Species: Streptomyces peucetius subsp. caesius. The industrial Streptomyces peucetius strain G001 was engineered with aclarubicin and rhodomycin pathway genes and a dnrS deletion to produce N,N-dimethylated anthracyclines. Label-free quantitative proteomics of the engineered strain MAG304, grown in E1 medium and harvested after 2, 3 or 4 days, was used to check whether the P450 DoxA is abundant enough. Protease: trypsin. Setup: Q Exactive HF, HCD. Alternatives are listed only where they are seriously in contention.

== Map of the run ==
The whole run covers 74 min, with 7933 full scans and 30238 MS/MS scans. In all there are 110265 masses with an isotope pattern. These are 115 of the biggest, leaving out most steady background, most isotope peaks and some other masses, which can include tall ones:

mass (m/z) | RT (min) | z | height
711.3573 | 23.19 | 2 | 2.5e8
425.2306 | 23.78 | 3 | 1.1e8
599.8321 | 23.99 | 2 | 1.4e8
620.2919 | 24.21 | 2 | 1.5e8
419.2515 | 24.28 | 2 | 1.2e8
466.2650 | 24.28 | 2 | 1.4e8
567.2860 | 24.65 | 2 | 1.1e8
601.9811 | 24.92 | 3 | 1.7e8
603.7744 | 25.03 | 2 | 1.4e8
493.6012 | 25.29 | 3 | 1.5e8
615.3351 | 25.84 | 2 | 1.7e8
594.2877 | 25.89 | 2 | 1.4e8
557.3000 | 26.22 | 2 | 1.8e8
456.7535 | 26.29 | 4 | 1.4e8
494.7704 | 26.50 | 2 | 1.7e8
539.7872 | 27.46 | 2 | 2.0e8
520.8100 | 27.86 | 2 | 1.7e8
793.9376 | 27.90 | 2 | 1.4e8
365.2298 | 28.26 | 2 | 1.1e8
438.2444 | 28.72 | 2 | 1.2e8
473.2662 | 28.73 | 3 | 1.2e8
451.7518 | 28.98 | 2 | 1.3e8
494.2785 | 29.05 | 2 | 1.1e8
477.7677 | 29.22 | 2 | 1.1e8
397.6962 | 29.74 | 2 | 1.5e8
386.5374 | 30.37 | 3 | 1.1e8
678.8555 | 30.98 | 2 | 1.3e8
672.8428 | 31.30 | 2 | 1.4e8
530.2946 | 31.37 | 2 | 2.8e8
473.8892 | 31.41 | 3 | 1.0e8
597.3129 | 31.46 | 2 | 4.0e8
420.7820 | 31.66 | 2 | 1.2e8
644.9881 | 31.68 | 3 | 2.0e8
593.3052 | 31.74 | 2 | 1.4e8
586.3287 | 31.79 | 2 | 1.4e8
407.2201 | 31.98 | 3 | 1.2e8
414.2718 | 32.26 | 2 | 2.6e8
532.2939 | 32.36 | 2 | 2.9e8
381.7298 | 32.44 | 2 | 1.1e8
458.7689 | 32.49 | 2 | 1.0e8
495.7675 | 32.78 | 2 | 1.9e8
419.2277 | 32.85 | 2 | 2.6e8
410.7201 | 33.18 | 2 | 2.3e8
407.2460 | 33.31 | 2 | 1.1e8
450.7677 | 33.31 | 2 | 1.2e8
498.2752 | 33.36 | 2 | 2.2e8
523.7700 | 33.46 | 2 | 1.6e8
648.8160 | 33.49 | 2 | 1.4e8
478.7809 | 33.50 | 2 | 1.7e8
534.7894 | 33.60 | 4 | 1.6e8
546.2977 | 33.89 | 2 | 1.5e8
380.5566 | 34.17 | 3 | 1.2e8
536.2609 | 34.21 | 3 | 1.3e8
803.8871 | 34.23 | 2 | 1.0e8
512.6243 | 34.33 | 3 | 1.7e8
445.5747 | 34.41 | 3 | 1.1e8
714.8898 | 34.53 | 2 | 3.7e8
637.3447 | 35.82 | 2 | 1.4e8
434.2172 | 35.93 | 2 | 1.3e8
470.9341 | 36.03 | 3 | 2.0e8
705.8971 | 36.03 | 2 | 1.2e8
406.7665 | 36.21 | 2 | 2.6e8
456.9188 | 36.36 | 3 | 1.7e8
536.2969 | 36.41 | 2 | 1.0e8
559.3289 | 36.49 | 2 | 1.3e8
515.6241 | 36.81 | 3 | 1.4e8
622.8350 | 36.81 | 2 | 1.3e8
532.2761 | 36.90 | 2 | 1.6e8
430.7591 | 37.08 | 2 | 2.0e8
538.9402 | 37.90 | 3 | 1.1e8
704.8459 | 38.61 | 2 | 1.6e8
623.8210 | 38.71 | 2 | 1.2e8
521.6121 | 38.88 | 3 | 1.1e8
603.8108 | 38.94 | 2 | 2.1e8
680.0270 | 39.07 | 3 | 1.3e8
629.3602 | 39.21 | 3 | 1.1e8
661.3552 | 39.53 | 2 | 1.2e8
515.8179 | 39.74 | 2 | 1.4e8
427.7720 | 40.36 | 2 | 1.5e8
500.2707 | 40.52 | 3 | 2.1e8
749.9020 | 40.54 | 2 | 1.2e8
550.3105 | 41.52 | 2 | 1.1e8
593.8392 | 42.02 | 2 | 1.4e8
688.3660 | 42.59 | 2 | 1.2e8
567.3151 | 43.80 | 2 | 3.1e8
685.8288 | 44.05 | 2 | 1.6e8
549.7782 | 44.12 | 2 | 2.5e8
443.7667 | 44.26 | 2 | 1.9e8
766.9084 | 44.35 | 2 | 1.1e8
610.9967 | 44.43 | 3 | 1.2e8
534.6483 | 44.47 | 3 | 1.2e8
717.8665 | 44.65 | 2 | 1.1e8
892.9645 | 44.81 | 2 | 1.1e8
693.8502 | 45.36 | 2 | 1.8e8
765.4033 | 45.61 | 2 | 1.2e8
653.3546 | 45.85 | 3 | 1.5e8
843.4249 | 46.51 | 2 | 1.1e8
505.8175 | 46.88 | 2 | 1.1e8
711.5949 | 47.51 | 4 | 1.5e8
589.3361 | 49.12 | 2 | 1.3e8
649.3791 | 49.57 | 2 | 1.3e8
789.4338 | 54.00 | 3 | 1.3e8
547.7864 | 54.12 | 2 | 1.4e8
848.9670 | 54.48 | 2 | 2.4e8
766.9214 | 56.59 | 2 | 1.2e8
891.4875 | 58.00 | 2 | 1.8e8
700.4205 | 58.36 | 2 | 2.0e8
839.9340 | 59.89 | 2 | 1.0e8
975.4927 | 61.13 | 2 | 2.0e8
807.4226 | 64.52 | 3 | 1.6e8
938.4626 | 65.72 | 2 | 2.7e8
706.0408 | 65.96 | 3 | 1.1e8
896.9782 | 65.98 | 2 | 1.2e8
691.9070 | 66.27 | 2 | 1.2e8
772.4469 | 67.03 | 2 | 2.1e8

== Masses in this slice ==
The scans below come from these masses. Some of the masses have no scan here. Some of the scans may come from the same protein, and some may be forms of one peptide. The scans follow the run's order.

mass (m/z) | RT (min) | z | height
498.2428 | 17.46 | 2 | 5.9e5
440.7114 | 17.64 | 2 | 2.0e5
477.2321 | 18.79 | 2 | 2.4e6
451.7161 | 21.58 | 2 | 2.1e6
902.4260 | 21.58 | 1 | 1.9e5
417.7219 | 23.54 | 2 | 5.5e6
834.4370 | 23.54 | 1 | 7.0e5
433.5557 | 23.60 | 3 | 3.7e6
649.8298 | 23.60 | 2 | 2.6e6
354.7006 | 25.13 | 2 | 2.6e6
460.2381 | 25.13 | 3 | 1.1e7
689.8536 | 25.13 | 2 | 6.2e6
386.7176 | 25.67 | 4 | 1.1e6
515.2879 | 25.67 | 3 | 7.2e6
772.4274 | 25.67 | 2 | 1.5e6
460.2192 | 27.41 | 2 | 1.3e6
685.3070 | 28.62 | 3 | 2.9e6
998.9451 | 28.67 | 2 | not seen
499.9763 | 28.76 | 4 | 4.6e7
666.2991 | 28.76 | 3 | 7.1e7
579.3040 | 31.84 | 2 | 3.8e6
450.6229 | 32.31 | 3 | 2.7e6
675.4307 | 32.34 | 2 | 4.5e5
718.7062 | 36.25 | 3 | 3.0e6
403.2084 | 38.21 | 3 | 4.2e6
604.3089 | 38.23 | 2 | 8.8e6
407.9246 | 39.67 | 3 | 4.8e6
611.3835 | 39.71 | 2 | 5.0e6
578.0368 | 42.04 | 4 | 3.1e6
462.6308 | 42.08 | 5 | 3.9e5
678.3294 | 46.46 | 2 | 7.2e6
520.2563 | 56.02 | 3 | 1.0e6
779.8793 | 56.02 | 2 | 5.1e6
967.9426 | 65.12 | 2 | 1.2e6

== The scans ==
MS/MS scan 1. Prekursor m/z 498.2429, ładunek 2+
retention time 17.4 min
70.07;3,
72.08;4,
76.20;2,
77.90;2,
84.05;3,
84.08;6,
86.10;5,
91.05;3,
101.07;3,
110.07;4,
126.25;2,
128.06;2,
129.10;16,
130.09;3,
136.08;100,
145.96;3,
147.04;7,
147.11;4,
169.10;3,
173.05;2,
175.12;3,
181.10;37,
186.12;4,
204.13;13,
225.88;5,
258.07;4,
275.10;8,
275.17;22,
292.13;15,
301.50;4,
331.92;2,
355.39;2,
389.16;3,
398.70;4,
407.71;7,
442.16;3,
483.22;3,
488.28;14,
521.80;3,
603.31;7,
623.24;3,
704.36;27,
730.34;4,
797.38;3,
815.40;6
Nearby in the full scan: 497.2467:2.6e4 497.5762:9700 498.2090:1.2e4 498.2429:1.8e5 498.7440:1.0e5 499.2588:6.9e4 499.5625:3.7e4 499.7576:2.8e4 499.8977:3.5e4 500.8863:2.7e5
Explained peaks: 147.11 = y1 +K | 204.13 = y2 +G | 275.17 = y3 +A | 488.28 = y6 +GGV | 603.31 = y7 +D | 704.36 = y8 +T | 292.13 = b2 +YQ | 129.10 = y1-H2O | 130.09 = y1-NH3 | 186.12 = y2-H2O | 815.40 = y9-NH3 | 407.71 = y9-H2O²⁺ | 275.10 = b2-NH3 | 173.05 = internal DG | 72.08 = imm. V | 84.05 = imm. Q-NH3 | 84.08 = imm. K-NH3 | 101.07 = imm. Q | 136.08 = imm. Y
Proposed sequence: YQTDGGVAGK
Match confidence: 99%

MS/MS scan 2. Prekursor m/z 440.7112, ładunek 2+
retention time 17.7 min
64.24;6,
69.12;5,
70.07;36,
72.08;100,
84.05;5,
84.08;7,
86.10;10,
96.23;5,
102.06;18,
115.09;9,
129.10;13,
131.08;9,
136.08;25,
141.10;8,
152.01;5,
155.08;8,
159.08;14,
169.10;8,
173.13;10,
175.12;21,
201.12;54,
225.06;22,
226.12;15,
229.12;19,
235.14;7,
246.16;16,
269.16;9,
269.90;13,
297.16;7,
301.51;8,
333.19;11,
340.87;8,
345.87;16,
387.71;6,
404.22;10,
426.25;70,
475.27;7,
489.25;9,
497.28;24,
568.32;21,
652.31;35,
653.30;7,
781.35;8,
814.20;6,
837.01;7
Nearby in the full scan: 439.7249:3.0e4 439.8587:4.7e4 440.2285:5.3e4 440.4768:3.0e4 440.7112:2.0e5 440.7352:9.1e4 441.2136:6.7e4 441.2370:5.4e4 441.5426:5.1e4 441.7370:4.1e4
Explained peaks: 175.12 = y1 +R | 246.16 = y2 +A | 489.25 = y4 +NE | 652.31 = y5 +Y | 781.35 = y6 +E | 229.12 = b2 +VE | 201.12 = a2 | 72.08 = imm. V | 84.05 = imm. E-H2O | 102.06 = imm. E | 136.08 = imm. Y
Proposed sequence: VEYNEAR
Match confidence: 85%

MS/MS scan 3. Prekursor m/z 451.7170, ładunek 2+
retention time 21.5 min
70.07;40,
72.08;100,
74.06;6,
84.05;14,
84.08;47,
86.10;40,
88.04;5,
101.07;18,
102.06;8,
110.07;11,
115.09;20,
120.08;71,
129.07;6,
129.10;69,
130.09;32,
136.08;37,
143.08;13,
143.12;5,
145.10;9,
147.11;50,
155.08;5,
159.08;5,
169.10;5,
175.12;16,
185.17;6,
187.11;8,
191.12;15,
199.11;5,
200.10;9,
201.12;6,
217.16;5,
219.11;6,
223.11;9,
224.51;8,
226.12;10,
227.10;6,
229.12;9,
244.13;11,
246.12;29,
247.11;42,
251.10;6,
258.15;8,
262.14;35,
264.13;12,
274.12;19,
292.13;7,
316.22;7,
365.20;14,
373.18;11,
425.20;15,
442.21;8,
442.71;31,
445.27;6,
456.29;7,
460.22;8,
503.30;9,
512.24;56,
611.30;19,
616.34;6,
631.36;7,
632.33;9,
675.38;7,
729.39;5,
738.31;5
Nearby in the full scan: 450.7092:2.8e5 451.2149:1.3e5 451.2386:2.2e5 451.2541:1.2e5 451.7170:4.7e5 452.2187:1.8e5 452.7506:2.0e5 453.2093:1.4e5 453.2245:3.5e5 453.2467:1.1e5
Explained peaks: 147.11 = y1 +K | 262.14 = y2 +D | 425.20 = y3 +Y | 512.24 = y4 +S | 611.30 = y5 +V | 292.13 = b2 +QY | 129.10 = y1-H2O | 130.09 = y1-NH3 | 244.13 = y2-H2O | 274.12 = b2-H2O | 373.18 = b3-H2O | 460.22 = b4-H2O | 738.31 = b6-H2O | 101.07 = a1 | 264.13 = a2 | 442.71 = precursor-H2O²⁺ | 169.10 = internal VS-H2O | 187.11 = internal VS | 223.11 = internal SY-CO | 251.10 = internal SY | 72.08 = imm. V | 84.05 = imm. Q-NH3 | 84.08 = imm. K-NH3 | 88.04 = imm. D | 136.08 = imm. Y
Proposed sequence: QYVSYDK
Match confidence: 99%

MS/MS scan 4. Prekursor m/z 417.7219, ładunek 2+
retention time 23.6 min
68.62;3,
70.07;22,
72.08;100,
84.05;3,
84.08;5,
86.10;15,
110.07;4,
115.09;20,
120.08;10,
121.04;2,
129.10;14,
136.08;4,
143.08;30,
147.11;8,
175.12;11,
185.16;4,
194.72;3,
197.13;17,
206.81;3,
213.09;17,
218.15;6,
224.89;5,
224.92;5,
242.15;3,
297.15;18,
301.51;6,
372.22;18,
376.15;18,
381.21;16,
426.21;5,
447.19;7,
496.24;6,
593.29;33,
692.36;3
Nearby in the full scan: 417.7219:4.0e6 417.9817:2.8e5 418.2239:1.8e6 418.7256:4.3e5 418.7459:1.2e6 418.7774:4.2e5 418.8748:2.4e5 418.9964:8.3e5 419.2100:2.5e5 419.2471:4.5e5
Explained peaks: 147.11 = y1 +K | 218.15 = y2 +A | 381.21 = y3 +Y | 496.24 = y4 +D | 593.29 = y5 +P | 297.15 = y5²⁺ | 692.36 = y6 +V | 143.08 = b2 +AA | 242.15 = b3 +V | 129.10 = y1-H2O | 115.09 = a2 | 197.13 = internal VP | 213.09 = internal PD | 376.15 = internal PDY | 447.19 = internal PDYA | 70.07 = imm. P | 72.08 = imm. V | 84.08 = imm. K-NH3 | 136.08 = imm. Y
Proposed sequence: AAVPDYAK
Match confidence: 99%

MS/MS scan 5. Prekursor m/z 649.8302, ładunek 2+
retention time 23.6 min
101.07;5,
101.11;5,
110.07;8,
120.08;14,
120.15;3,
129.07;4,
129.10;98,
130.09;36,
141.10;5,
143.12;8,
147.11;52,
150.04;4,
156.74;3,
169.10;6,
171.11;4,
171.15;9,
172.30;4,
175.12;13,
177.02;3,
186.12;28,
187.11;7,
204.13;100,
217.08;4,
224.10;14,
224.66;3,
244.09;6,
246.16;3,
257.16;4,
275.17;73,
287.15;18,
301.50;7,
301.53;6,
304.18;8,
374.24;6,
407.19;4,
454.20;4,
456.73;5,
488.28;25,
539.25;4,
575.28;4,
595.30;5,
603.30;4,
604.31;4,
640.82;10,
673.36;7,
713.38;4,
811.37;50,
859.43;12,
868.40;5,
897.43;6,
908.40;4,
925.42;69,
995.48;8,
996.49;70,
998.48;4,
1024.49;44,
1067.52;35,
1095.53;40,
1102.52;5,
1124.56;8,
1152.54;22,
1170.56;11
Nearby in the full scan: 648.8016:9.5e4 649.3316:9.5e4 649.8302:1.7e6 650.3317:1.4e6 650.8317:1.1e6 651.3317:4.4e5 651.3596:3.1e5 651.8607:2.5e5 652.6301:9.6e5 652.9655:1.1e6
Relative to scan 1, the neutral mass is about 303.17 Da heavier. Shared peaks include scan 1's y1, y2, y3 and y6. Shifted by that mass: scan 1's b2 to 595.30 (b4 here).
Explained peaks: 147.11 = y1 +K | 204.13 = y2 +G | 275.17 = y3 +A | 374.24 = y4 +V | 488.28 = y6 +GG | 995.48 = y10 | 304.18 = b2 +FR | 595.30 = b4 +YQ | 811.37 = b6 +TD | 868.40 = b7 +G | 925.42 = b8 +G | 1024.49 = b9 +V | 1095.53 = b10 +A | 1152.54 = b11 +G | 129.10 = y1-H2O | 130.09 = y1-NH3 | 186.12 = y2-H2O | 187.11 = y2-NH3 | 257.16 = y3-H2O | 287.15 = b2-NH3 | 908.40 = b8-NH3 | 454.20 = b8-H2O²⁺ | 996.49 = a9 | 1067.52 = a10 | 1124.56 = a11 | 640.82 = precursor-H2O²⁺ | 129.07 = internal AG | 143.12 = internal VA-CO | 171.11 = internal VA | 217.08 = internal TD | 101.07 = imm. Q | 101.11 = imm. K | 120.08 = imm. F
Proposed sequence: FRYQTDGGVAGK
Match confidence: 99%

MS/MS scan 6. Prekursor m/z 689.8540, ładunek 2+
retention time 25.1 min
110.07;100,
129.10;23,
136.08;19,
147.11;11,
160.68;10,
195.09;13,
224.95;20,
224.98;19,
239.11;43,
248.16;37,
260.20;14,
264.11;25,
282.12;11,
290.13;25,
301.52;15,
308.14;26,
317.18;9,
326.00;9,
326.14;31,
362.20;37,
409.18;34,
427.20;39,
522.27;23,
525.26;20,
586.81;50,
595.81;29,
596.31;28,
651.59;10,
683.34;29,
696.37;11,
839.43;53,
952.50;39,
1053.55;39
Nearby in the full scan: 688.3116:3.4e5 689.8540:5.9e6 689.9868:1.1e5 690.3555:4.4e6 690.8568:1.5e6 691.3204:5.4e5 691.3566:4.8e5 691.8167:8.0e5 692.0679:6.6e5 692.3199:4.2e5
Explained peaks: 147.11 = y1 +K | 248.16 = y2 +T | 362.20 = y3 +N | 525.26 = y4 +Y | 596.31 = y5 +A | 683.34 = y6 +S | 839.43 = y8 +GV | 952.50 = y9 +L | 1053.55 = y10 +T | 595.81 = y11²⁺ +H | 326.14 = b3 +STH | 427.20 = b4 +T | 696.37 = b7 +LGV | 129.10 = y1-H2O | 586.81 = y11-H2O²⁺ | 308.14 = b3-H2O | 409.18 = b4-H2O | 522.27 = b5-H2O | 239.11 = internal TH | 110.07 = imm. H | 136.08 = imm. Y
Proposed sequence: STHTLGVSAYNTK
Match confidence: 99%

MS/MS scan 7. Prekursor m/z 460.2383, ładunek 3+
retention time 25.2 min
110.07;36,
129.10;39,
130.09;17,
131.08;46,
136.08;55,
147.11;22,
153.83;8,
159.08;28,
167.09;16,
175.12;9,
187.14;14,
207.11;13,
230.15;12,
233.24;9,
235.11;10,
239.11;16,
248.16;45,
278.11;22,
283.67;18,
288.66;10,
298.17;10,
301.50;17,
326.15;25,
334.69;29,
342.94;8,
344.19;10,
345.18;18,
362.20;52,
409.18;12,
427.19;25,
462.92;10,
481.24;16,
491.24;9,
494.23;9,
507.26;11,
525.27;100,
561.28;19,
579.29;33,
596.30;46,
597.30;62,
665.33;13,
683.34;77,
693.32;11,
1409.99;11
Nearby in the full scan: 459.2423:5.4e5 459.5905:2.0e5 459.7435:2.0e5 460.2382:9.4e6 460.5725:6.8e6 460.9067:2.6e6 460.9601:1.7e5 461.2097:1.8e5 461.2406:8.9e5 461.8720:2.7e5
The same neutral mass as scan 6, at another charge and at about the same time. The peaks in common include scan 6's b3, b4, y1, y2, y3, y4, y5 and y6.
Explained peaks: 147.11 = y1 +K | 248.16 = y2 +T | 362.20 = y3 +N | 525.27 = y4 +Y | 596.30 = y5 +A | 683.34 = y6 +S | 326.15 = b3 +STH | 427.19 = b4 +T | 597.30 = b6 +LG | 129.10 = y1-H2O | 130.09 = y1-NH3 | 230.15 = y2-H2O | 344.19 = y3-H2O | 345.18 = y3-NH3 | 507.26 = y4-H2O | 665.33 = y6-H2O | 409.18 = b4-H2O | 579.29 = b6-H2O | 131.08 = internal SA-CO | 159.08 = internal SA | 235.11 = internal AY | 239.11 = internal TH | 278.11 = internal YN | 110.07 = imm. H | 136.08 = imm. Y
Proposed sequence: STHTLGVSAYNTK
Match confidence: 99%

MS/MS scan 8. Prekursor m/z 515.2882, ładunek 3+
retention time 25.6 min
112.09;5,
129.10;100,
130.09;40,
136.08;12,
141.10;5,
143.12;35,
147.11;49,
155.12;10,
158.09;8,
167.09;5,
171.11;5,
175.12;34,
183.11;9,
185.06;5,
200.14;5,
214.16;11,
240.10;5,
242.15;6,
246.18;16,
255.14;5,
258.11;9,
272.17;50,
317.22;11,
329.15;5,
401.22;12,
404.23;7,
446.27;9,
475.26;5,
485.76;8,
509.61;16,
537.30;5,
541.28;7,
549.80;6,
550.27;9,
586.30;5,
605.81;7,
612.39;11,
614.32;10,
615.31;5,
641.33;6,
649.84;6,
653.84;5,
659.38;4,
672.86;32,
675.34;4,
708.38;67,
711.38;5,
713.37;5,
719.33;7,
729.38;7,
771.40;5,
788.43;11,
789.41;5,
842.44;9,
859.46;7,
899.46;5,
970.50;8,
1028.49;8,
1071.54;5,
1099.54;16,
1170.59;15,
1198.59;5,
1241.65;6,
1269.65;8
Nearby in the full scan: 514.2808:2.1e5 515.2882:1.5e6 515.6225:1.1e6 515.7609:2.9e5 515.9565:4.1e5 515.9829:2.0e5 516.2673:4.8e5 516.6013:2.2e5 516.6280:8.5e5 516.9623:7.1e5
Explained peaks: 147.11 = y1 +K | 246.18 = y2 +V | 317.22 = y3 +A | 537.30 = y9²⁺ | 672.86 = y12²⁺ +GVD | 708.38 = y13²⁺ +A | 200.14 = b2 +KA | 549.80 = b10²⁺ | 614.32 = b11²⁺ +E | 649.84 = b12²⁺ +A | 129.10 = y1-H2O | 130.09 = y1-NH3 | 586.30 = y10-NH3²⁺ | 183.11 = b2-NH3 | 605.81 = b11-NH3²⁺ | 509.61 = precursor-NH3³⁺ | 329.15 = internal QEA | 112.09 = imm. R-NH3
Proposed sequence: KAGVDRETIQEAVK
Match confidence: 99%

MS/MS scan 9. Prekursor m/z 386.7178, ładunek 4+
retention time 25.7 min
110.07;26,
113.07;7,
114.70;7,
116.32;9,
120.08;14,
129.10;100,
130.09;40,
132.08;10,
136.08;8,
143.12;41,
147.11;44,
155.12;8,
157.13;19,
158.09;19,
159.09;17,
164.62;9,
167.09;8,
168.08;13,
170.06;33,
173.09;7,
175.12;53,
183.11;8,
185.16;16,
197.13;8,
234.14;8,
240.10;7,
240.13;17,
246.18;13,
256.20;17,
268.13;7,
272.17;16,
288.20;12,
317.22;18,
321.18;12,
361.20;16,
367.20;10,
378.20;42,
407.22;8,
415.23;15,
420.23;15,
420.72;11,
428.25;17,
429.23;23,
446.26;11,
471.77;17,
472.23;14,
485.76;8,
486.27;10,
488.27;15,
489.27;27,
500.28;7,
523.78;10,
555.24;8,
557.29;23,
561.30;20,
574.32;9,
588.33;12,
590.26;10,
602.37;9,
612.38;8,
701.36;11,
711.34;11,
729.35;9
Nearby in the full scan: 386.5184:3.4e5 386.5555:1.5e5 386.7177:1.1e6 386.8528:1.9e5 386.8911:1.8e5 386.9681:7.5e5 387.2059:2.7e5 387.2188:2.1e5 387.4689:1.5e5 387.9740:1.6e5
The same neutral mass as scan 8, in a different charge state and at about the same time. Shared peaks include that scan's y1, y2 and y3.
Explained peaks: 147.11 = y1 +K | 246.18 = y2 +V | 317.22 = y3 +A | 446.26 = y4 +E | 574.32 = y5 +Q | 429.23 = b8²⁺ | 485.76 = b9²⁺ +I | 129.10 = y1-H2O | 130.09 = y1-NH3 | 428.25 = y4-H2O | 557.29 = y5-NH3 | 183.11 = b2-NH3 | 240.13 = b3-NH3 | 420.23 = b8-H2O²⁺ | 420.72 = b8-NH3²⁺ | 500.28 = internal RETI | 486.27 = b9²⁺+i
Proposed sequence: KAGVDRETIQEAVK
Match confidence: 90%

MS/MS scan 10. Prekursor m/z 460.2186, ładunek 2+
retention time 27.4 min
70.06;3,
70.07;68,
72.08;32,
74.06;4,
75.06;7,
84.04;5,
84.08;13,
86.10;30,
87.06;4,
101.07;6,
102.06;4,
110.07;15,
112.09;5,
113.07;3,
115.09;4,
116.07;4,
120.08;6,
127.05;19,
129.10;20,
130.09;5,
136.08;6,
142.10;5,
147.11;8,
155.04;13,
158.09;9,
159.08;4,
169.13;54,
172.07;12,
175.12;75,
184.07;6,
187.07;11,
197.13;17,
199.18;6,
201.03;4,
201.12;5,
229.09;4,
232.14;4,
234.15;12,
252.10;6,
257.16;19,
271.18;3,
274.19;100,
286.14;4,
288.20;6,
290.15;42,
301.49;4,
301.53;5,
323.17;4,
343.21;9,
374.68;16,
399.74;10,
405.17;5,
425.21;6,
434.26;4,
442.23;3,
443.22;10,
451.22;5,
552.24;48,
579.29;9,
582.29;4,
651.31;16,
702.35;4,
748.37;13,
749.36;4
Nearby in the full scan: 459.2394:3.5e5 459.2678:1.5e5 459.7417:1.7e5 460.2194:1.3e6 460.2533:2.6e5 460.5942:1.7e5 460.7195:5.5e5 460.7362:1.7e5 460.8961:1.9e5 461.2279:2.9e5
Explained peaks: 175.12 = y1 +R | 290.15 = y2 +D | 405.17 = y3 +D | 552.24 = y4 +F | 651.31 = y5 +V | 748.37 = y6 +P | 374.68 = y6²⁺ | 172.07 = b2 +GN | 158.09 = y1-NH3 | 155.04 = b2-NH3 | 252.10 = b3-NH3 | 169.13 = internal PV-CO | 197.13 = internal PV | 70.07 = imm. P | 72.08 = imm. V | 87.06 = imm. N | 112.09 = imm. R-NH3 | 120.08 = imm. F
Proposed sequence: GNPVFDDR
Match confidence: 99%

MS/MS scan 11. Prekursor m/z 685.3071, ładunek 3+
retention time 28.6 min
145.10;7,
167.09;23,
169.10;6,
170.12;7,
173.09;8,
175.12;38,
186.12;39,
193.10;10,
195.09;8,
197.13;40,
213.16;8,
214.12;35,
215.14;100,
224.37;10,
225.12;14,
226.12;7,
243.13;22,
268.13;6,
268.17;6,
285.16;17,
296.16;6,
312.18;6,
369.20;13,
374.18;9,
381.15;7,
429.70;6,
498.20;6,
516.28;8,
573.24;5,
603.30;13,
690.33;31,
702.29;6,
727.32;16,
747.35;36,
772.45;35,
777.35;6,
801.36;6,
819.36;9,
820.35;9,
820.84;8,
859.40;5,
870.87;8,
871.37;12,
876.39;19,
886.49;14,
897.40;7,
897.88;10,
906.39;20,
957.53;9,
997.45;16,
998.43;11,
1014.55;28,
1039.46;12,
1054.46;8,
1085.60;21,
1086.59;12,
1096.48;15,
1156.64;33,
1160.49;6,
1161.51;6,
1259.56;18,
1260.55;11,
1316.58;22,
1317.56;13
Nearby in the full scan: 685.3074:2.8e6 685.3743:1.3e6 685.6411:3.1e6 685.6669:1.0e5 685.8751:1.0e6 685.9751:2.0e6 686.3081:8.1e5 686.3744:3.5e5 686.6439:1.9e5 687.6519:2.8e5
Explained peaks: 175.12 = y1 +R | 369.20 = y2 +H[+57.0215] | 603.30 = y4 +SF | 690.33 = y5 +S | 747.35 = y6 +G | 374.18 = y6²⁺ | 876.39 = y7 +E | 1039.46 = y8 +Y | 1096.48 = y9 +G | 1259.56 = y10 +Y | 1316.58 = y11 +G | 727.32 = y12²⁺ +H | 820.35 = y14²⁺ +GE | 870.87 = y15²⁺ +T | 906.39 = y16²⁺ +A | 243.13 = b2 +EL | 429.70 = y7-H2O²⁺ | 897.40 = y16-H2O²⁺ | 897.88 = y16-NH3²⁺ | 225.12 = b2-H2O | 296.16 = b3-H2O | 777.35 = b8-H2O | 997.45 = b10-H2O | 1160.49 = b11-H2O | 215.14 = a2 | 145.10 = internal AT-CO | 167.09 = internal HG-CO | 173.09 = internal AT | 195.09 = internal HG | 381.15 = internal GEHG | 871.37 = y15²⁺+i
Proposed sequence: ELATGEHGYGYEGSSFH[+57.0215]R
Match confidence: 70%

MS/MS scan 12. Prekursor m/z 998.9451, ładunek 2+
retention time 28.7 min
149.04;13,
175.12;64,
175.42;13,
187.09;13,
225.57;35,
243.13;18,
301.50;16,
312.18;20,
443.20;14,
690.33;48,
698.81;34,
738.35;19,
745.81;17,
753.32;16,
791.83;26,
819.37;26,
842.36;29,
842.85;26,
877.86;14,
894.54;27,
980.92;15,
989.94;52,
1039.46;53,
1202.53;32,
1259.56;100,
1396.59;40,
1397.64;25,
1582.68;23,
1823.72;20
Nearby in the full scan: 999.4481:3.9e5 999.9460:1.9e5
Explained peaks: 175.12 = y1 +R | 312.18 = y2 +H | 690.33 = y6 | 819.37 = y7 +E | 1039.46 = y9 +GY | 1202.53 = y10 +Y | 1259.56 = y11 +G | 1396.59 = y12 +H | 698.81 = y12²⁺ | 1582.68 = y14 +GE | 791.83 = y14²⁺ | 842.36 = y15²⁺ +T | 243.13 = b2 +EL | 738.35 = b7 | 989.94 = precursor-H2O²⁺
Proposed sequence: ELATGEHGYGYEGSSFHR
Match confidence: 99%

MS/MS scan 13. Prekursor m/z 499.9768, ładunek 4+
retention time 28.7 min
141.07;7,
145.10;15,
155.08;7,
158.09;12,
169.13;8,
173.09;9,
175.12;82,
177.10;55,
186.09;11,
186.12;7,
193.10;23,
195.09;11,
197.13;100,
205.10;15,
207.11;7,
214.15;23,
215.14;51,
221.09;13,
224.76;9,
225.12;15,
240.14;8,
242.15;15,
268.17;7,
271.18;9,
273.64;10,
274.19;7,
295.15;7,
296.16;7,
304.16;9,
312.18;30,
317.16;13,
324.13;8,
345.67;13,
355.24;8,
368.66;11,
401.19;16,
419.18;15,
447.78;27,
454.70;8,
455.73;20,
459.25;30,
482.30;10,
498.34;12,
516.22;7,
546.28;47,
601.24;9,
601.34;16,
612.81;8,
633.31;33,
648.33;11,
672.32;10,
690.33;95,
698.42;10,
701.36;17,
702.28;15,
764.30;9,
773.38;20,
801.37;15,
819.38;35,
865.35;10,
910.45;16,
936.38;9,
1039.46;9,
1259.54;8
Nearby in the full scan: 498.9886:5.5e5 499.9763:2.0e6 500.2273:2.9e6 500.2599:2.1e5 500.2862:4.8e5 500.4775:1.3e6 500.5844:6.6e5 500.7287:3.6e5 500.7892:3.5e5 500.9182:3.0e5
Same neutral mass as scan 12, at another charge and at about the same time. The peaks in common include that scan's y1, y2, y6, y7, y9 and y11.
Explained peaks: 175.12 = y1 +R | 312.18 = y2 +H | 459.25 = y3 +F | 546.28 = y4 +S | 273.64 = y4²⁺ | 633.31 = y5 +S | 317.16 = y5²⁺ | 690.33 = y6 +G | 345.67 = y6²⁺ | 819.38 = y7 +E | 1039.46 = y9 +GY | 1259.54 = y11 +GY | 158.09 = y1-NH3 | 295.15 = y2-NH3 | 672.32 = y6-H2O | 801.37 = y7-H2O | 401.19 = y7-H2O²⁺ | 225.12 = b2-H2O | 296.16 = b3-H2O | 215.14 = a2 | 145.10 = internal AT-CO | 155.08 = internal AT-H2O | 173.09 = internal AT | 193.10 = internal GY-CO | 195.09 = internal HG | 221.09 = internal GY | 324.13 = internal GEH
Proposed sequence: ELATGEHGYGYEGSSFHR
Match confidence: 99%

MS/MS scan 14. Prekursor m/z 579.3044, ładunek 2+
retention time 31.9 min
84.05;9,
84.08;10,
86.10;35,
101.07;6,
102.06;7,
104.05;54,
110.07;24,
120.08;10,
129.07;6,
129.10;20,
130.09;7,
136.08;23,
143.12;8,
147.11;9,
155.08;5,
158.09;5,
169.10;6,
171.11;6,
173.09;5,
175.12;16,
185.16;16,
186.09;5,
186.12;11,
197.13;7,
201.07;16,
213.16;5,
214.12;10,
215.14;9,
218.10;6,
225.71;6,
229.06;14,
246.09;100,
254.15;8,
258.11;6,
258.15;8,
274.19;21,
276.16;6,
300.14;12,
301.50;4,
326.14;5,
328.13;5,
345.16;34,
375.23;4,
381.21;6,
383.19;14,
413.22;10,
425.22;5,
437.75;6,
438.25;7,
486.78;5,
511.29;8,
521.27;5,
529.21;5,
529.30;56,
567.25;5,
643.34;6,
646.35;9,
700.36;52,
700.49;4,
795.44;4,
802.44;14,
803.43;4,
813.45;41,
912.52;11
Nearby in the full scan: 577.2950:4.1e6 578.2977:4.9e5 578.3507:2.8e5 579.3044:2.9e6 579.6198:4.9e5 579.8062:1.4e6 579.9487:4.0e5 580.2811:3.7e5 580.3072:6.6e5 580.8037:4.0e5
Explained peaks: 147.11 = y1 +K | 276.16 = y2 +E | 375.23 = y3 +V | 529.30 = y5 +PG | 643.34 = y6 +N | 700.36 = y7 +G | 813.45 = y8 +I | 912.52 = y9 +V | 246.09 = b2 +MN | 345.16 = b3 +V | 129.10 = y1-H2O | 130.09 = y1-NH3 | 258.15 = y2-H2O | 511.29 = y5-H2O | 795.44 = y8-H2O | 229.06 = b2-NH3 | 328.13 = b3-NH3 | 218.10 = a2 | 143.12 = internal IG-CO | 155.08 = internal PG | 171.11 = internal IG | 185.16 = internal VI-CO | 186.12 = internal NV-CO | 213.16 = internal VI | 214.12 = internal NV | 254.15 = internal PGV | 326.14 = internal GNPG | 383.19 = internal PGVE | 84.05 = imm. E-H2O | 84.08 = imm. K-NH3 | 86.10 = imm. L/I | 102.06 = imm. E | 104.05 = imm. M
Proposed sequence: MNVIGNPGVEK
Match confidence: 99%

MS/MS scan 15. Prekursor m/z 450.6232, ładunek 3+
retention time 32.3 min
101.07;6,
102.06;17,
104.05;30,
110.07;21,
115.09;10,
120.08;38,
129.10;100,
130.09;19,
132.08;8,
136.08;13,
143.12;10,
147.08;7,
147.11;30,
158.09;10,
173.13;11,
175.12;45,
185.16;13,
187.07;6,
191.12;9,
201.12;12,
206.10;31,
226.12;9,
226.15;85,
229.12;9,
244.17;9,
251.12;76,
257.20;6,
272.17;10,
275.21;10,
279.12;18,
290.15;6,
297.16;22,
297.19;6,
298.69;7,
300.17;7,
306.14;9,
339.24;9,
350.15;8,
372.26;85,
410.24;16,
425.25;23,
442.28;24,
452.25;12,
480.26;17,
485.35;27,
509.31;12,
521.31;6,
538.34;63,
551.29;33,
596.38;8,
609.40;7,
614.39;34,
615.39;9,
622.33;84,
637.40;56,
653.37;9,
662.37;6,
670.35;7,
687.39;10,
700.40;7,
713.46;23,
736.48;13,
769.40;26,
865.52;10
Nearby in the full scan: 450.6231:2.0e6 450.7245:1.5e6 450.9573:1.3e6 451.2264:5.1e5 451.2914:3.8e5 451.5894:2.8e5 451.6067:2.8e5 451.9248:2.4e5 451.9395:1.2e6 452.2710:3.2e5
Explained peaks: 147.11 = y1 +K | 275.21 = y2 +K | 372.26 = y3 +P | 485.35 = y4 +L | 614.39 = y5 +E | 713.46 = y6 +V | 226.15 = b2 +KP | 425.25 = b4 +QA | 538.34 = b5 +L | 637.40 = b6 +V | 736.48 = b7 +V | 865.52 = b8 +E | 129.10 = y1-H2O | 130.09 = y1-NH3 | 257.20 = y2-H2O | 596.38 = y5-H2O | 298.69 = y5-H2O²⁺ | 521.31 = b5-NH3 | 297.16 = internal PQA | 339.24 = internal LPK | 509.31 = internal PQALV | 101.07 = imm. Q | 102.06 = imm. E
Proposed sequence: KPQALVVELPKK
Match confidence: 98%
Probable second peptide in the scan: MFAAYAAR, 2+, precursor 450.72. Ions: 175.12 = y1 | 279.12 = b2 | 350.15 = b3 | 480.26 = y4 | 551.29 = y5 | 622.33 = y6 | 769.40 = y7

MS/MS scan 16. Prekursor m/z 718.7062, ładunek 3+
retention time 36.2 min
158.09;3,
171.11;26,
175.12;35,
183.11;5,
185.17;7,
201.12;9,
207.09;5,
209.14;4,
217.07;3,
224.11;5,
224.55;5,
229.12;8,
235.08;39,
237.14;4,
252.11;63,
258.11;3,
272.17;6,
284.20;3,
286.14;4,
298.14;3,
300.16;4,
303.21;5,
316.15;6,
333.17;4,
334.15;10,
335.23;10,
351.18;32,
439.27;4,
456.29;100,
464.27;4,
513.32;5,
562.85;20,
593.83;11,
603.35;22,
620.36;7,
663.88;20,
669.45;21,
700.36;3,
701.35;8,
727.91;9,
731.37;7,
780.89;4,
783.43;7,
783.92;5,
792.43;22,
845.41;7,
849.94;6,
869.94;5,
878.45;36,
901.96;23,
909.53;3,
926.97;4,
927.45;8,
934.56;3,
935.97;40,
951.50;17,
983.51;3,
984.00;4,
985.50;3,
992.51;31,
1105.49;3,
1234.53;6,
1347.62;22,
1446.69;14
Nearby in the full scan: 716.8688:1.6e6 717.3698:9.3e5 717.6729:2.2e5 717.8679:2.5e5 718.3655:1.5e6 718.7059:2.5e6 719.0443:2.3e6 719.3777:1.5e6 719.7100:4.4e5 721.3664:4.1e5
Explained peaks: 175.12 = y1 +R | 272.17 = y2 +P | 669.45 = y5 +LRK | 335.23 = y5²⁺ | 513.32 = y9²⁺ | 562.85 = y10²⁺ +V | 620.36 = y11²⁺ +D | 663.88 = y12²⁺ +S | 727.91 = y13²⁺ +Q | 792.43 = y14²⁺ +E | 849.94 = y15²⁺ +D | 878.45 = y16²⁺ +G | 935.97 = y17²⁺ +D | 992.51 = y18²⁺ +L | 171.11 = b2 +AV | 284.20 = b3 +L | 158.09 = y1-NH3 | 909.53 = y8-NH3 | 783.43 = y14-H2O²⁺ | 783.92 = y14-NH3²⁺ | 869.94 = y16-NH3²⁺ | 926.97 = y17-H2O²⁺ | 927.45 = y17-NH3²⁺ | 983.51 = y18-H2O²⁺ | 984.00 = y18-NH3²⁺ | 201.12 = internal LD-CO | 229.12 = internal LD | 258.11 = internal EQ | 286.14 = internal LDG | 300.16 = internal ADL
Proposed sequence: AVLDGDEQSDVVAADLRKPR
Match confidence: 90%

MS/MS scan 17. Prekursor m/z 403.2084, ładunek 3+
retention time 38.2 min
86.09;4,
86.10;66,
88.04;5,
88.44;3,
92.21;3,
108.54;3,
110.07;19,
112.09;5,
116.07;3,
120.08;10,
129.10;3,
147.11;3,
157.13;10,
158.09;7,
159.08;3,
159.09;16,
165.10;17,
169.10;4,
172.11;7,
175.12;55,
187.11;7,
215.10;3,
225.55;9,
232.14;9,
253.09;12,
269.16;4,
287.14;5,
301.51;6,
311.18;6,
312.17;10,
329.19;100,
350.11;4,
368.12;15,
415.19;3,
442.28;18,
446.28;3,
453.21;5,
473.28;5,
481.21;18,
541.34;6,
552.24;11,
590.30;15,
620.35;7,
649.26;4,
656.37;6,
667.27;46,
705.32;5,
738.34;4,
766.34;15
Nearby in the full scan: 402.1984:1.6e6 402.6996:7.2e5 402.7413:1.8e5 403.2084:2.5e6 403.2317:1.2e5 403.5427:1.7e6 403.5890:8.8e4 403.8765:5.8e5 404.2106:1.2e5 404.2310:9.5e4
Explained peaks: 175.12 = y1 +R | 232.14 = y2 +G | 329.19 = y3 +P | 165.10 = y3²⁺ | 442.28 = y4 +I | 541.34 = y5 +V | 656.37 = y6 +D | 253.09 = b2 +HD | 368.12 = b3 +D | 481.21 = b4 +L | 552.24 = b5 +A | 667.27 = b6 +D | 766.34 = b7 +V | 158.09 = y1-NH3 | 311.18 = y3-H2O | 312.17 = y3-NH3 | 350.11 = b3-H2O | 649.26 = b6-H2O | 453.21 = a4 | 738.34 = a7 | 187.11 = internal DV-CO | 215.10 = internal DV | 415.19 = internal DDLA | 86.10 = imm. L/I | 88.04 = imm. D | 110.07 = imm. H | 112.09 = imm. R-NH3
Proposed sequence: HDDLADVIPGR
Match confidence: 99%

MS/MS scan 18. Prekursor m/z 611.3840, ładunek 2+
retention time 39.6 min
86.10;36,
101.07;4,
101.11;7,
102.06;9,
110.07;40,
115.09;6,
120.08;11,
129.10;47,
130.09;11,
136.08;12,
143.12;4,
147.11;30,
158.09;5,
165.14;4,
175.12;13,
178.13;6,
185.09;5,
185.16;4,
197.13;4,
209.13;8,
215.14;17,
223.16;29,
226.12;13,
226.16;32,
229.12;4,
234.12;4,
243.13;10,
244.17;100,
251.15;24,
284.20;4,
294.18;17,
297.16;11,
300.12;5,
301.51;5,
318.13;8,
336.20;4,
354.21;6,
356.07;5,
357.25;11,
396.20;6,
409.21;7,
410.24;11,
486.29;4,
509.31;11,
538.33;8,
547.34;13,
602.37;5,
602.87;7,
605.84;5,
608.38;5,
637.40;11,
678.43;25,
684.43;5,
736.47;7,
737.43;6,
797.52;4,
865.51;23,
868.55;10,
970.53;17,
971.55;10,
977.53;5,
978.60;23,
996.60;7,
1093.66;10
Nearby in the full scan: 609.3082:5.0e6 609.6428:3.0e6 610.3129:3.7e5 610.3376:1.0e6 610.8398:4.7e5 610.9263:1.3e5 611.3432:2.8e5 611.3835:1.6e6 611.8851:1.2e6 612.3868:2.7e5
Relative to scan 15, this peptide measures about 128.09 Da lighter. The peaks in common include scan 15's b2, b5, b6, b7, b8 and y1. Moved by the same mass: that scan's y3 to 244.17 (y2 here), y4 to 357.25 (y3 here), y5 to 486.29 (y4 here).
Explained peaks: 147.11 = y1 +K | 244.17 = y2 +P | 357.25 = y3 +L | 486.29 = y4 +E | 684.43 = y6 +VV | 797.52 = y7 +L | 868.55 = y8 +A | 996.60 = y9 +Q | 1093.66 = y10 +P | 547.34 = y10²⁺ | 226.16 = b2 +KP | 354.21 = b3 +Q | 538.33 = b5 +AL | 637.40 = b6 +V | 736.47 = b7 +V | 865.51 = b8 +E | 978.60 = b9 +L | 129.10 = y1-H2O | 130.09 = y1-NH3 | 209.13 = b2-NH3 | 336.20 = b3-H2O | 101.11 = a1 | 602.37 = precursor-H2O²⁺ | 602.87 = precursor-NH3²⁺ | 215.14 = internal EL-CO | 226.12 = internal PQ | 229.12 = internal VE | 243.13 = internal EL | 284.20 = internal ALV | 297.16 = internal PQA | 410.24 = internal PQAL | 509.31 = internal PQALV | 608.38 = internal PQALVV | 86.10 = imm. L/I | 101.07 = imm. Q | 102.06 = imm. E
Proposed sequence: KPQALVVELPK
Match confidence: 99%

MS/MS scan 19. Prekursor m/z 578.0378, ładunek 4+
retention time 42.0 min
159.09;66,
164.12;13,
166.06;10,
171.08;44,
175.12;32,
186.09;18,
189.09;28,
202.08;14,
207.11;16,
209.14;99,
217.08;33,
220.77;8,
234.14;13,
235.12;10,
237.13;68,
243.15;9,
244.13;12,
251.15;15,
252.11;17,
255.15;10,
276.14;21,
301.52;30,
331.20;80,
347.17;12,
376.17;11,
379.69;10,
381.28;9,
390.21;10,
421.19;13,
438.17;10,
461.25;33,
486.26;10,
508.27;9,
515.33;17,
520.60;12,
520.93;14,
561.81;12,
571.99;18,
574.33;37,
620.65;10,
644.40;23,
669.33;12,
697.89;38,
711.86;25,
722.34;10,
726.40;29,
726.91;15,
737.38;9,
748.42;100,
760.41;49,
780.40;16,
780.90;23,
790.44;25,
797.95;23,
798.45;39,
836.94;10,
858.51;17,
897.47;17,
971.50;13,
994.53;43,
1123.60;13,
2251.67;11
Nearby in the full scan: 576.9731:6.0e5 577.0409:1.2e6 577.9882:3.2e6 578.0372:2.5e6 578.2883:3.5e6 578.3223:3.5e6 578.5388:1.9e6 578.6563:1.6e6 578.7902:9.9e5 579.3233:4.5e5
Explained peaks: 175.12 = y1 +R | 390.21 = y3 +SQ | 461.25 = y4 +A | 574.33 = y5 +I | 760.41 = y6 +W | 897.47 = y7 +H | 994.53 = y8 +P | 561.81 = y9²⁺ +K | 711.86 = y12²⁺ +NAD | 780.40 = y13²⁺ +H | 520.60 = y13³⁺ | 836.94 = y14²⁺ +L | 217.08 = b2 +TD | 189.09 = a2 | 421.19 = internal SFW | 438.17 = internal HNAD | 508.27 = internal HWIA | 159.09 = imm. W | 520.93 = y13³⁺+i | 780.90 = y13²⁺+i
Proposed sequence: TDSFWLHNADKPHWIASQR
Match confidence: 99%

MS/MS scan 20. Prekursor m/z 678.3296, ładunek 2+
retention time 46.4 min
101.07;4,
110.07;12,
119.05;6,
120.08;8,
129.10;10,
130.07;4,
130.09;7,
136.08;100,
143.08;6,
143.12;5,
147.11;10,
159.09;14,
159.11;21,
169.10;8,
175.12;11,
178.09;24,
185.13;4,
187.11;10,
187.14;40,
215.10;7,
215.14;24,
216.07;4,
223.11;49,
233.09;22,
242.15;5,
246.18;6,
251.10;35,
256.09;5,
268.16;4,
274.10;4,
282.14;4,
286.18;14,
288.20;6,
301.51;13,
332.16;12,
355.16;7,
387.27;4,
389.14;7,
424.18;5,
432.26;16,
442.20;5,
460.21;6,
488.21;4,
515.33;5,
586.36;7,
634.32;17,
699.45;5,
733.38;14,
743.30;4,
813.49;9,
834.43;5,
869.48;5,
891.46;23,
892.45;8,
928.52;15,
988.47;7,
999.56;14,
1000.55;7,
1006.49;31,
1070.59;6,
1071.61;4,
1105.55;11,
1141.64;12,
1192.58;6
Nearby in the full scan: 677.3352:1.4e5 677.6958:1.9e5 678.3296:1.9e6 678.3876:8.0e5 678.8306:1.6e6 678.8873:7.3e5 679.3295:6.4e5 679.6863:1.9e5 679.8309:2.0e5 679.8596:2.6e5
Explained peaks: 147.11 = y1 +K | 246.18 = y2 +V | 432.26 = y3 +W | 634.32 = y5 +SD | 733.38 = y6 +V | 834.43 = y7 +T | 891.46 = y8 +G | 1006.49 = y9 +D | 1105.55 = y10 +V | 1192.58 = y11 +S | 251.10 = b2 +YS | 129.10 = y1-H2O | 130.09 = y1-NH3 | 988.47 = y9-H2O | 233.09 = b2-H2O | 332.16 = b3-H2O | 223.11 = a2 | 159.11 = internal SV-CO | 169.10 = internal SV-H2O | 187.11 = internal SV | 215.10 = internal VD | 256.09 = internal DGT-H2O | 274.10 = internal DGT | 389.14 = internal SDW | 488.21 = internal VSDW | 136.08 = imm. Y | 159.09 = imm. W
Proposed sequence: YSVDGTVSDWVK
Match confidence: 99%
Probable second peptide in the scan: TLAAANNLALNLR, 2+, precursor 677.90. Ions: 175.12 = y1 | 215.14 = b2 | 286.18 = b3 | 515.33 = y4 | 586.36 = y5 | 699.45 = y6 | 813.49 = y7

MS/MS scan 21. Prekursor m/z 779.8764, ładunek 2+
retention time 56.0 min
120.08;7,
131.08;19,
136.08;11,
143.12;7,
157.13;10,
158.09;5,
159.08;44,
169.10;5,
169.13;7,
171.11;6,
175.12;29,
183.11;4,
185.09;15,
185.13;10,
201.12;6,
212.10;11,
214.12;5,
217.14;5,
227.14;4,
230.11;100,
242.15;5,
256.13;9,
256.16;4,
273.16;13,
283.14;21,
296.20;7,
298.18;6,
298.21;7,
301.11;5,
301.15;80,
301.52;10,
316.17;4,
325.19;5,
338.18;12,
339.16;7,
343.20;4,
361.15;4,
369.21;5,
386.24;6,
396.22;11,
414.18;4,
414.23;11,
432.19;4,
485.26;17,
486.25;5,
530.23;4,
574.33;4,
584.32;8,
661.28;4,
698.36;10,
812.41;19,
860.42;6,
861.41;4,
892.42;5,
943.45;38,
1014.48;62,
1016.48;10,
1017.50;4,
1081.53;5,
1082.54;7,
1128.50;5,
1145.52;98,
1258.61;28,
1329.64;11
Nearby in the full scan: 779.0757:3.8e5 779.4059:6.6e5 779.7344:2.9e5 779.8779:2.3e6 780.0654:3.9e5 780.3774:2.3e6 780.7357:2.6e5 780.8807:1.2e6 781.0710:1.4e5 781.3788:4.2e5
Explained peaks: 175.12 = y1 +R | 338.18 = y2 +Y | 485.26 = y3 +F | 584.32 = y4 +V | 698.36 = y5 +N | 812.41 = y6 +N | 943.45 = y7 +M | 1014.48 = y8 +A | 1145.52 = y9 +M | 1258.61 = y10 +I | 1329.64 = y11 +A | 159.08 = b2 +SA | 230.11 = b3 +A | 301.15 = b4 +A | 414.23 = b5 +I | 158.09 = y1-NH3 | 1128.50 = y9-NH3 | 212.10 = b3-H2O | 283.14 = b4-H2O | 396.22 = b5-H2O | 131.08 = a2 | 273.16 = a4 | 386.24 = a5 | 157.13 = internal AI-CO | 185.13 = internal AI | 214.12 = internal NV | 256.16 = internal AAI | 316.17 = internal AIM | 120.08 = imm. F | 136.08 = imm. Y
Proposed sequence: SAAAIMAMNNVFYR
Match confidence: 90%

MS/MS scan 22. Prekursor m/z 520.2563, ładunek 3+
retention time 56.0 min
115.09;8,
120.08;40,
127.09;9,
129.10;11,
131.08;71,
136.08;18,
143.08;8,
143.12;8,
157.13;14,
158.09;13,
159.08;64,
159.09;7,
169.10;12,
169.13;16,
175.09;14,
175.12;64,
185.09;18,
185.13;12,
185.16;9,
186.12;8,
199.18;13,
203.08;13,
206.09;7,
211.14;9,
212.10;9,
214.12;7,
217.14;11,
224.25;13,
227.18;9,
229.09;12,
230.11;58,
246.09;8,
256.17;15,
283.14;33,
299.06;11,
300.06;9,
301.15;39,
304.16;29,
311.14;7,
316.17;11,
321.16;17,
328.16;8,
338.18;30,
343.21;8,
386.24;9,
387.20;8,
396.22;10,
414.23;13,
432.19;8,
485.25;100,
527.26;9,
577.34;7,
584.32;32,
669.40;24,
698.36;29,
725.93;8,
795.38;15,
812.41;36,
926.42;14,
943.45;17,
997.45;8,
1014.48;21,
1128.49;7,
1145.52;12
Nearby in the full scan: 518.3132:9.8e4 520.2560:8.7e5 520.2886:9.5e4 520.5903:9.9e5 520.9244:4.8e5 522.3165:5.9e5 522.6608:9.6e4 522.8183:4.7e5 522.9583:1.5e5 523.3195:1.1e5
Same neutral mass as scan 21, in a different charge state and at about the same time. The peaks in common include scan 21's y2, y3, y4, y5, y6, y7, y8 and y9.
Explained peaks: 175.12 = y1 +R | 338.18 = y2 +Y | 485.25 = y3 +F | 584.32 = y4 +V | 698.36 = y5 +N | 812.41 = y6 +N | 943.45 = y7 +M | 1014.48 = y8 +A | 1145.52 = y9 +M | 159.08 = b2 +SA | 230.11 = b3 +A | 301.15 = b4 +A | 414.23 = b5 +I | 158.09 = y1-NH3 | 321.16 = y2-NH3 | 795.38 = y6-NH3 | 926.42 = y7-NH3 | 997.45 = y8-NH3 | 1128.49 = y9-NH3 | 212.10 = b3-H2O | 283.14 = b4-H2O | 396.22 = b5-H2O | 527.26 = b6-H2O | 131.08 = a2 | 386.24 = a5 | 115.09 = internal AA-CO | 143.08 = internal AA | 157.13 = internal AI-CO | 175.09 = internal MA-CO | 185.13 = internal AI | 186.12 = internal NV-CO | 203.08 = internal MA | 214.12 = internal NV | 229.09 = internal NN | 246.09 = internal MN | 256.17 = internal AAI | 311.14 = internal FY | 316.17 = internal AIM | 328.16 = internal NNV | 387.20 = internal AAIM | 120.08 = imm. F | 136.08 = imm. Y
Proposed sequence: SAAAIMAMNNVFYR
Match confidence: 99%

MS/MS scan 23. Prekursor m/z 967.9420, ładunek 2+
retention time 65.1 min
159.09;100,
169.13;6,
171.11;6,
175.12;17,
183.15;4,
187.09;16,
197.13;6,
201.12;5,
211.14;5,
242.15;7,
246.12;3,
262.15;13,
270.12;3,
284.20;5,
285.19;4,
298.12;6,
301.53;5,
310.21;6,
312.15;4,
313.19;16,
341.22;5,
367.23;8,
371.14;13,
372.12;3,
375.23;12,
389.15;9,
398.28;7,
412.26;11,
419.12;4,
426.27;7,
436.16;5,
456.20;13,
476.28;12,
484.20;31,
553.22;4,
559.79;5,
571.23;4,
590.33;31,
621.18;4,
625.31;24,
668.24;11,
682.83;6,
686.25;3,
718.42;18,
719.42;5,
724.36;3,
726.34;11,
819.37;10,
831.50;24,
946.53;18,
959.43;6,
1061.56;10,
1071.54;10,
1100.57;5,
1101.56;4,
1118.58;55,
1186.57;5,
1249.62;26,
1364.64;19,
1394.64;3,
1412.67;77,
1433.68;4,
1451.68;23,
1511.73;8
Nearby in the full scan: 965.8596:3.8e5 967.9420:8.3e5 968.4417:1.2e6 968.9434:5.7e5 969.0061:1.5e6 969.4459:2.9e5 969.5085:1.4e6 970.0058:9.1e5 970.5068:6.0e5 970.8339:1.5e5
Explained peaks: 175.12 = y1 +R | 262.15 = y2 +S | 375.23 = y3 +L | 476.28 = y4 +T | 590.33 = y5 +N | 718.42 = y6 +K | 831.50 = y7 +L | 946.53 = y8 +D | 1061.56 = y9 +D | 1118.58 = y10 +G | 559.79 = y10²⁺ | 1249.62 = y11 +M | 625.31 = y11²⁺ | 1364.64 = y12 +D | 682.83 = y12²⁺ | 1451.68 = y13 +S | 726.34 = y13²⁺ | 298.12 = b2 +[-17.0265]-QW | 484.20 = b3 +W | 571.23 = b4 +S | 686.25 = b5 +D | 1100.57 = y10-H2O | 1101.56 = y10-NH3 | 1433.68 = y13-H2O | 553.22 = b4-H2O | 668.24 = b5-H2O | 270.12 = a2 | 456.20 = a3 | 959.43 = precursor-NH3²⁺ | 201.12 = internal LS | 419.12 = internal DMGD | 159.09 = imm. W
Proposed sequence: [-17.0265]-QWWSDMGDDLKNTLSR
Match confidence: 99%

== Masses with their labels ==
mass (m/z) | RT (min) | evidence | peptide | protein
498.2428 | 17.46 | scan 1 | YQTDGGVAGK | Immune inhibitor A (A0ABY6I6I0)
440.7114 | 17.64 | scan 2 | VEYNEAR | Immune inhibitor A (A0ABY6I6I0)
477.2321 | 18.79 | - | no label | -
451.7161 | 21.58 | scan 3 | QYVSYDK | Immune inhibitor A (A0ABY6I6I0)
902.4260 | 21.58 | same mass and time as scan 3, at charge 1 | QYVSYDK | Immune inhibitor A (A0ABY6I6I0)
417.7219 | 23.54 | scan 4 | AAVPDYAK | ahpD
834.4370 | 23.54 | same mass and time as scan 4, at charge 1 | AAVPDYAK | ahpD
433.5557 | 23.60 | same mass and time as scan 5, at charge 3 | FRYQTDGGVAGK | Immune inhibitor A (A0ABY6I6I0)
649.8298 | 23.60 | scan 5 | FRYQTDGGVAGK | Immune inhibitor A (A0ABY6I6I0)
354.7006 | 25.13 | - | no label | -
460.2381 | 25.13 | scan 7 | STHTLGVSAYNTK | Immune inhibitor A (A0ABY6I6I0)
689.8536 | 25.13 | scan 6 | STHTLGVSAYNTK | Immune inhibitor A (A0ABY6I6I0)
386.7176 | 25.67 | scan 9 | KAGVDRETIQEAVK | ahpD
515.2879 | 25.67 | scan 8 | KAGVDRETIQEAVK | ahpD
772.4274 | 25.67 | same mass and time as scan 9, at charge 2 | KAGVDRETIQEAVK | ahpD
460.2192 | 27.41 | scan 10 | GNPVFDDR | Immune inhibitor A (A0ABY6I6I0)
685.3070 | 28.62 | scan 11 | ELATGEHGYGYEGSSFH[+57.0215]R (uncertain) | -
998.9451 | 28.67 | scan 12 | ELATGEHGYGYEGSSFHR | -
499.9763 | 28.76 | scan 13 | ELATGEHGYGYEGSSFHR | -
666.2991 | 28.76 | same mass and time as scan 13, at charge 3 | ELATGEHGYGYEGSSFHR | -
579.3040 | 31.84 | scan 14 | MNVIGNPGVEK | ahpD
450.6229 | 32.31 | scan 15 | KPQALVVELPKK | Immune inhibitor A (A0ABY6I6I0)
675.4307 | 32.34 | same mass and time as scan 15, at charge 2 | KPQALVVELPKK | Immune inhibitor A (A0ABY6I6I0)
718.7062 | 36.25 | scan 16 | AVLDGDEQSDVVAADLRKPR | -
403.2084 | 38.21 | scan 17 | HDDLADVIPGR | Lrp/AsnC ligand binding domain-containing protein (A0ABY6I7F6)
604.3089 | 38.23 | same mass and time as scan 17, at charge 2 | HDDLADVIPGR | Lrp/AsnC ligand binding domain-containing protein (A0ABY6I7F6)
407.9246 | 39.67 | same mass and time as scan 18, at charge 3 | KPQALVVELPK | Immune inhibitor A (A0ABY6I6I0)
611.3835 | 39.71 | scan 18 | KPQALVVELPK | Immune inhibitor A (A0ABY6I6I0)
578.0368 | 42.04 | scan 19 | TDSFWLHNADKPHWIASQR | Immune inhibitor A (A0ABY6I6I0)
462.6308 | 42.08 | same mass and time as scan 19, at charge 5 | TDSFWLHNADKPHWIASQR | Immune inhibitor A (A0ABY6I6I0)
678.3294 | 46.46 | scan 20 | YSVDGTVSDWVK | Immune inhibitor A (A0ABY6I6I0)
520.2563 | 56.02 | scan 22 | SAAAIMAMNNVFYR | ahpD
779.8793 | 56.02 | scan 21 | SAAAIMAMNNVFYR | ahpD
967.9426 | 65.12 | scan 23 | [-17.0265]-QWWSDMGDDLKNTLSR | Immune inhibitor A (A0ABY6I6I0)

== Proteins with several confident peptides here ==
- Scans 1, 2, 3, 5, 6, 7, 10, 15, 18, 19, 20 and 23: 11 peptides of Immune inhibitor A (OGH68_13245, A0ABY6I6I0). These scans cover residues 208-226, 438-462, 477-492, 579-590, 644-650 and 735-761 of its 805 residues.
- Scans 4, 8, 9, 14, 21 and 22: 4 peptides of Alkyl hydroperoxide reductase AhpD (ahpD, A0ABY6IEJ6). These scans cover residues 8-15, 73-86, 105-115 and 144-157 of its 177 residues.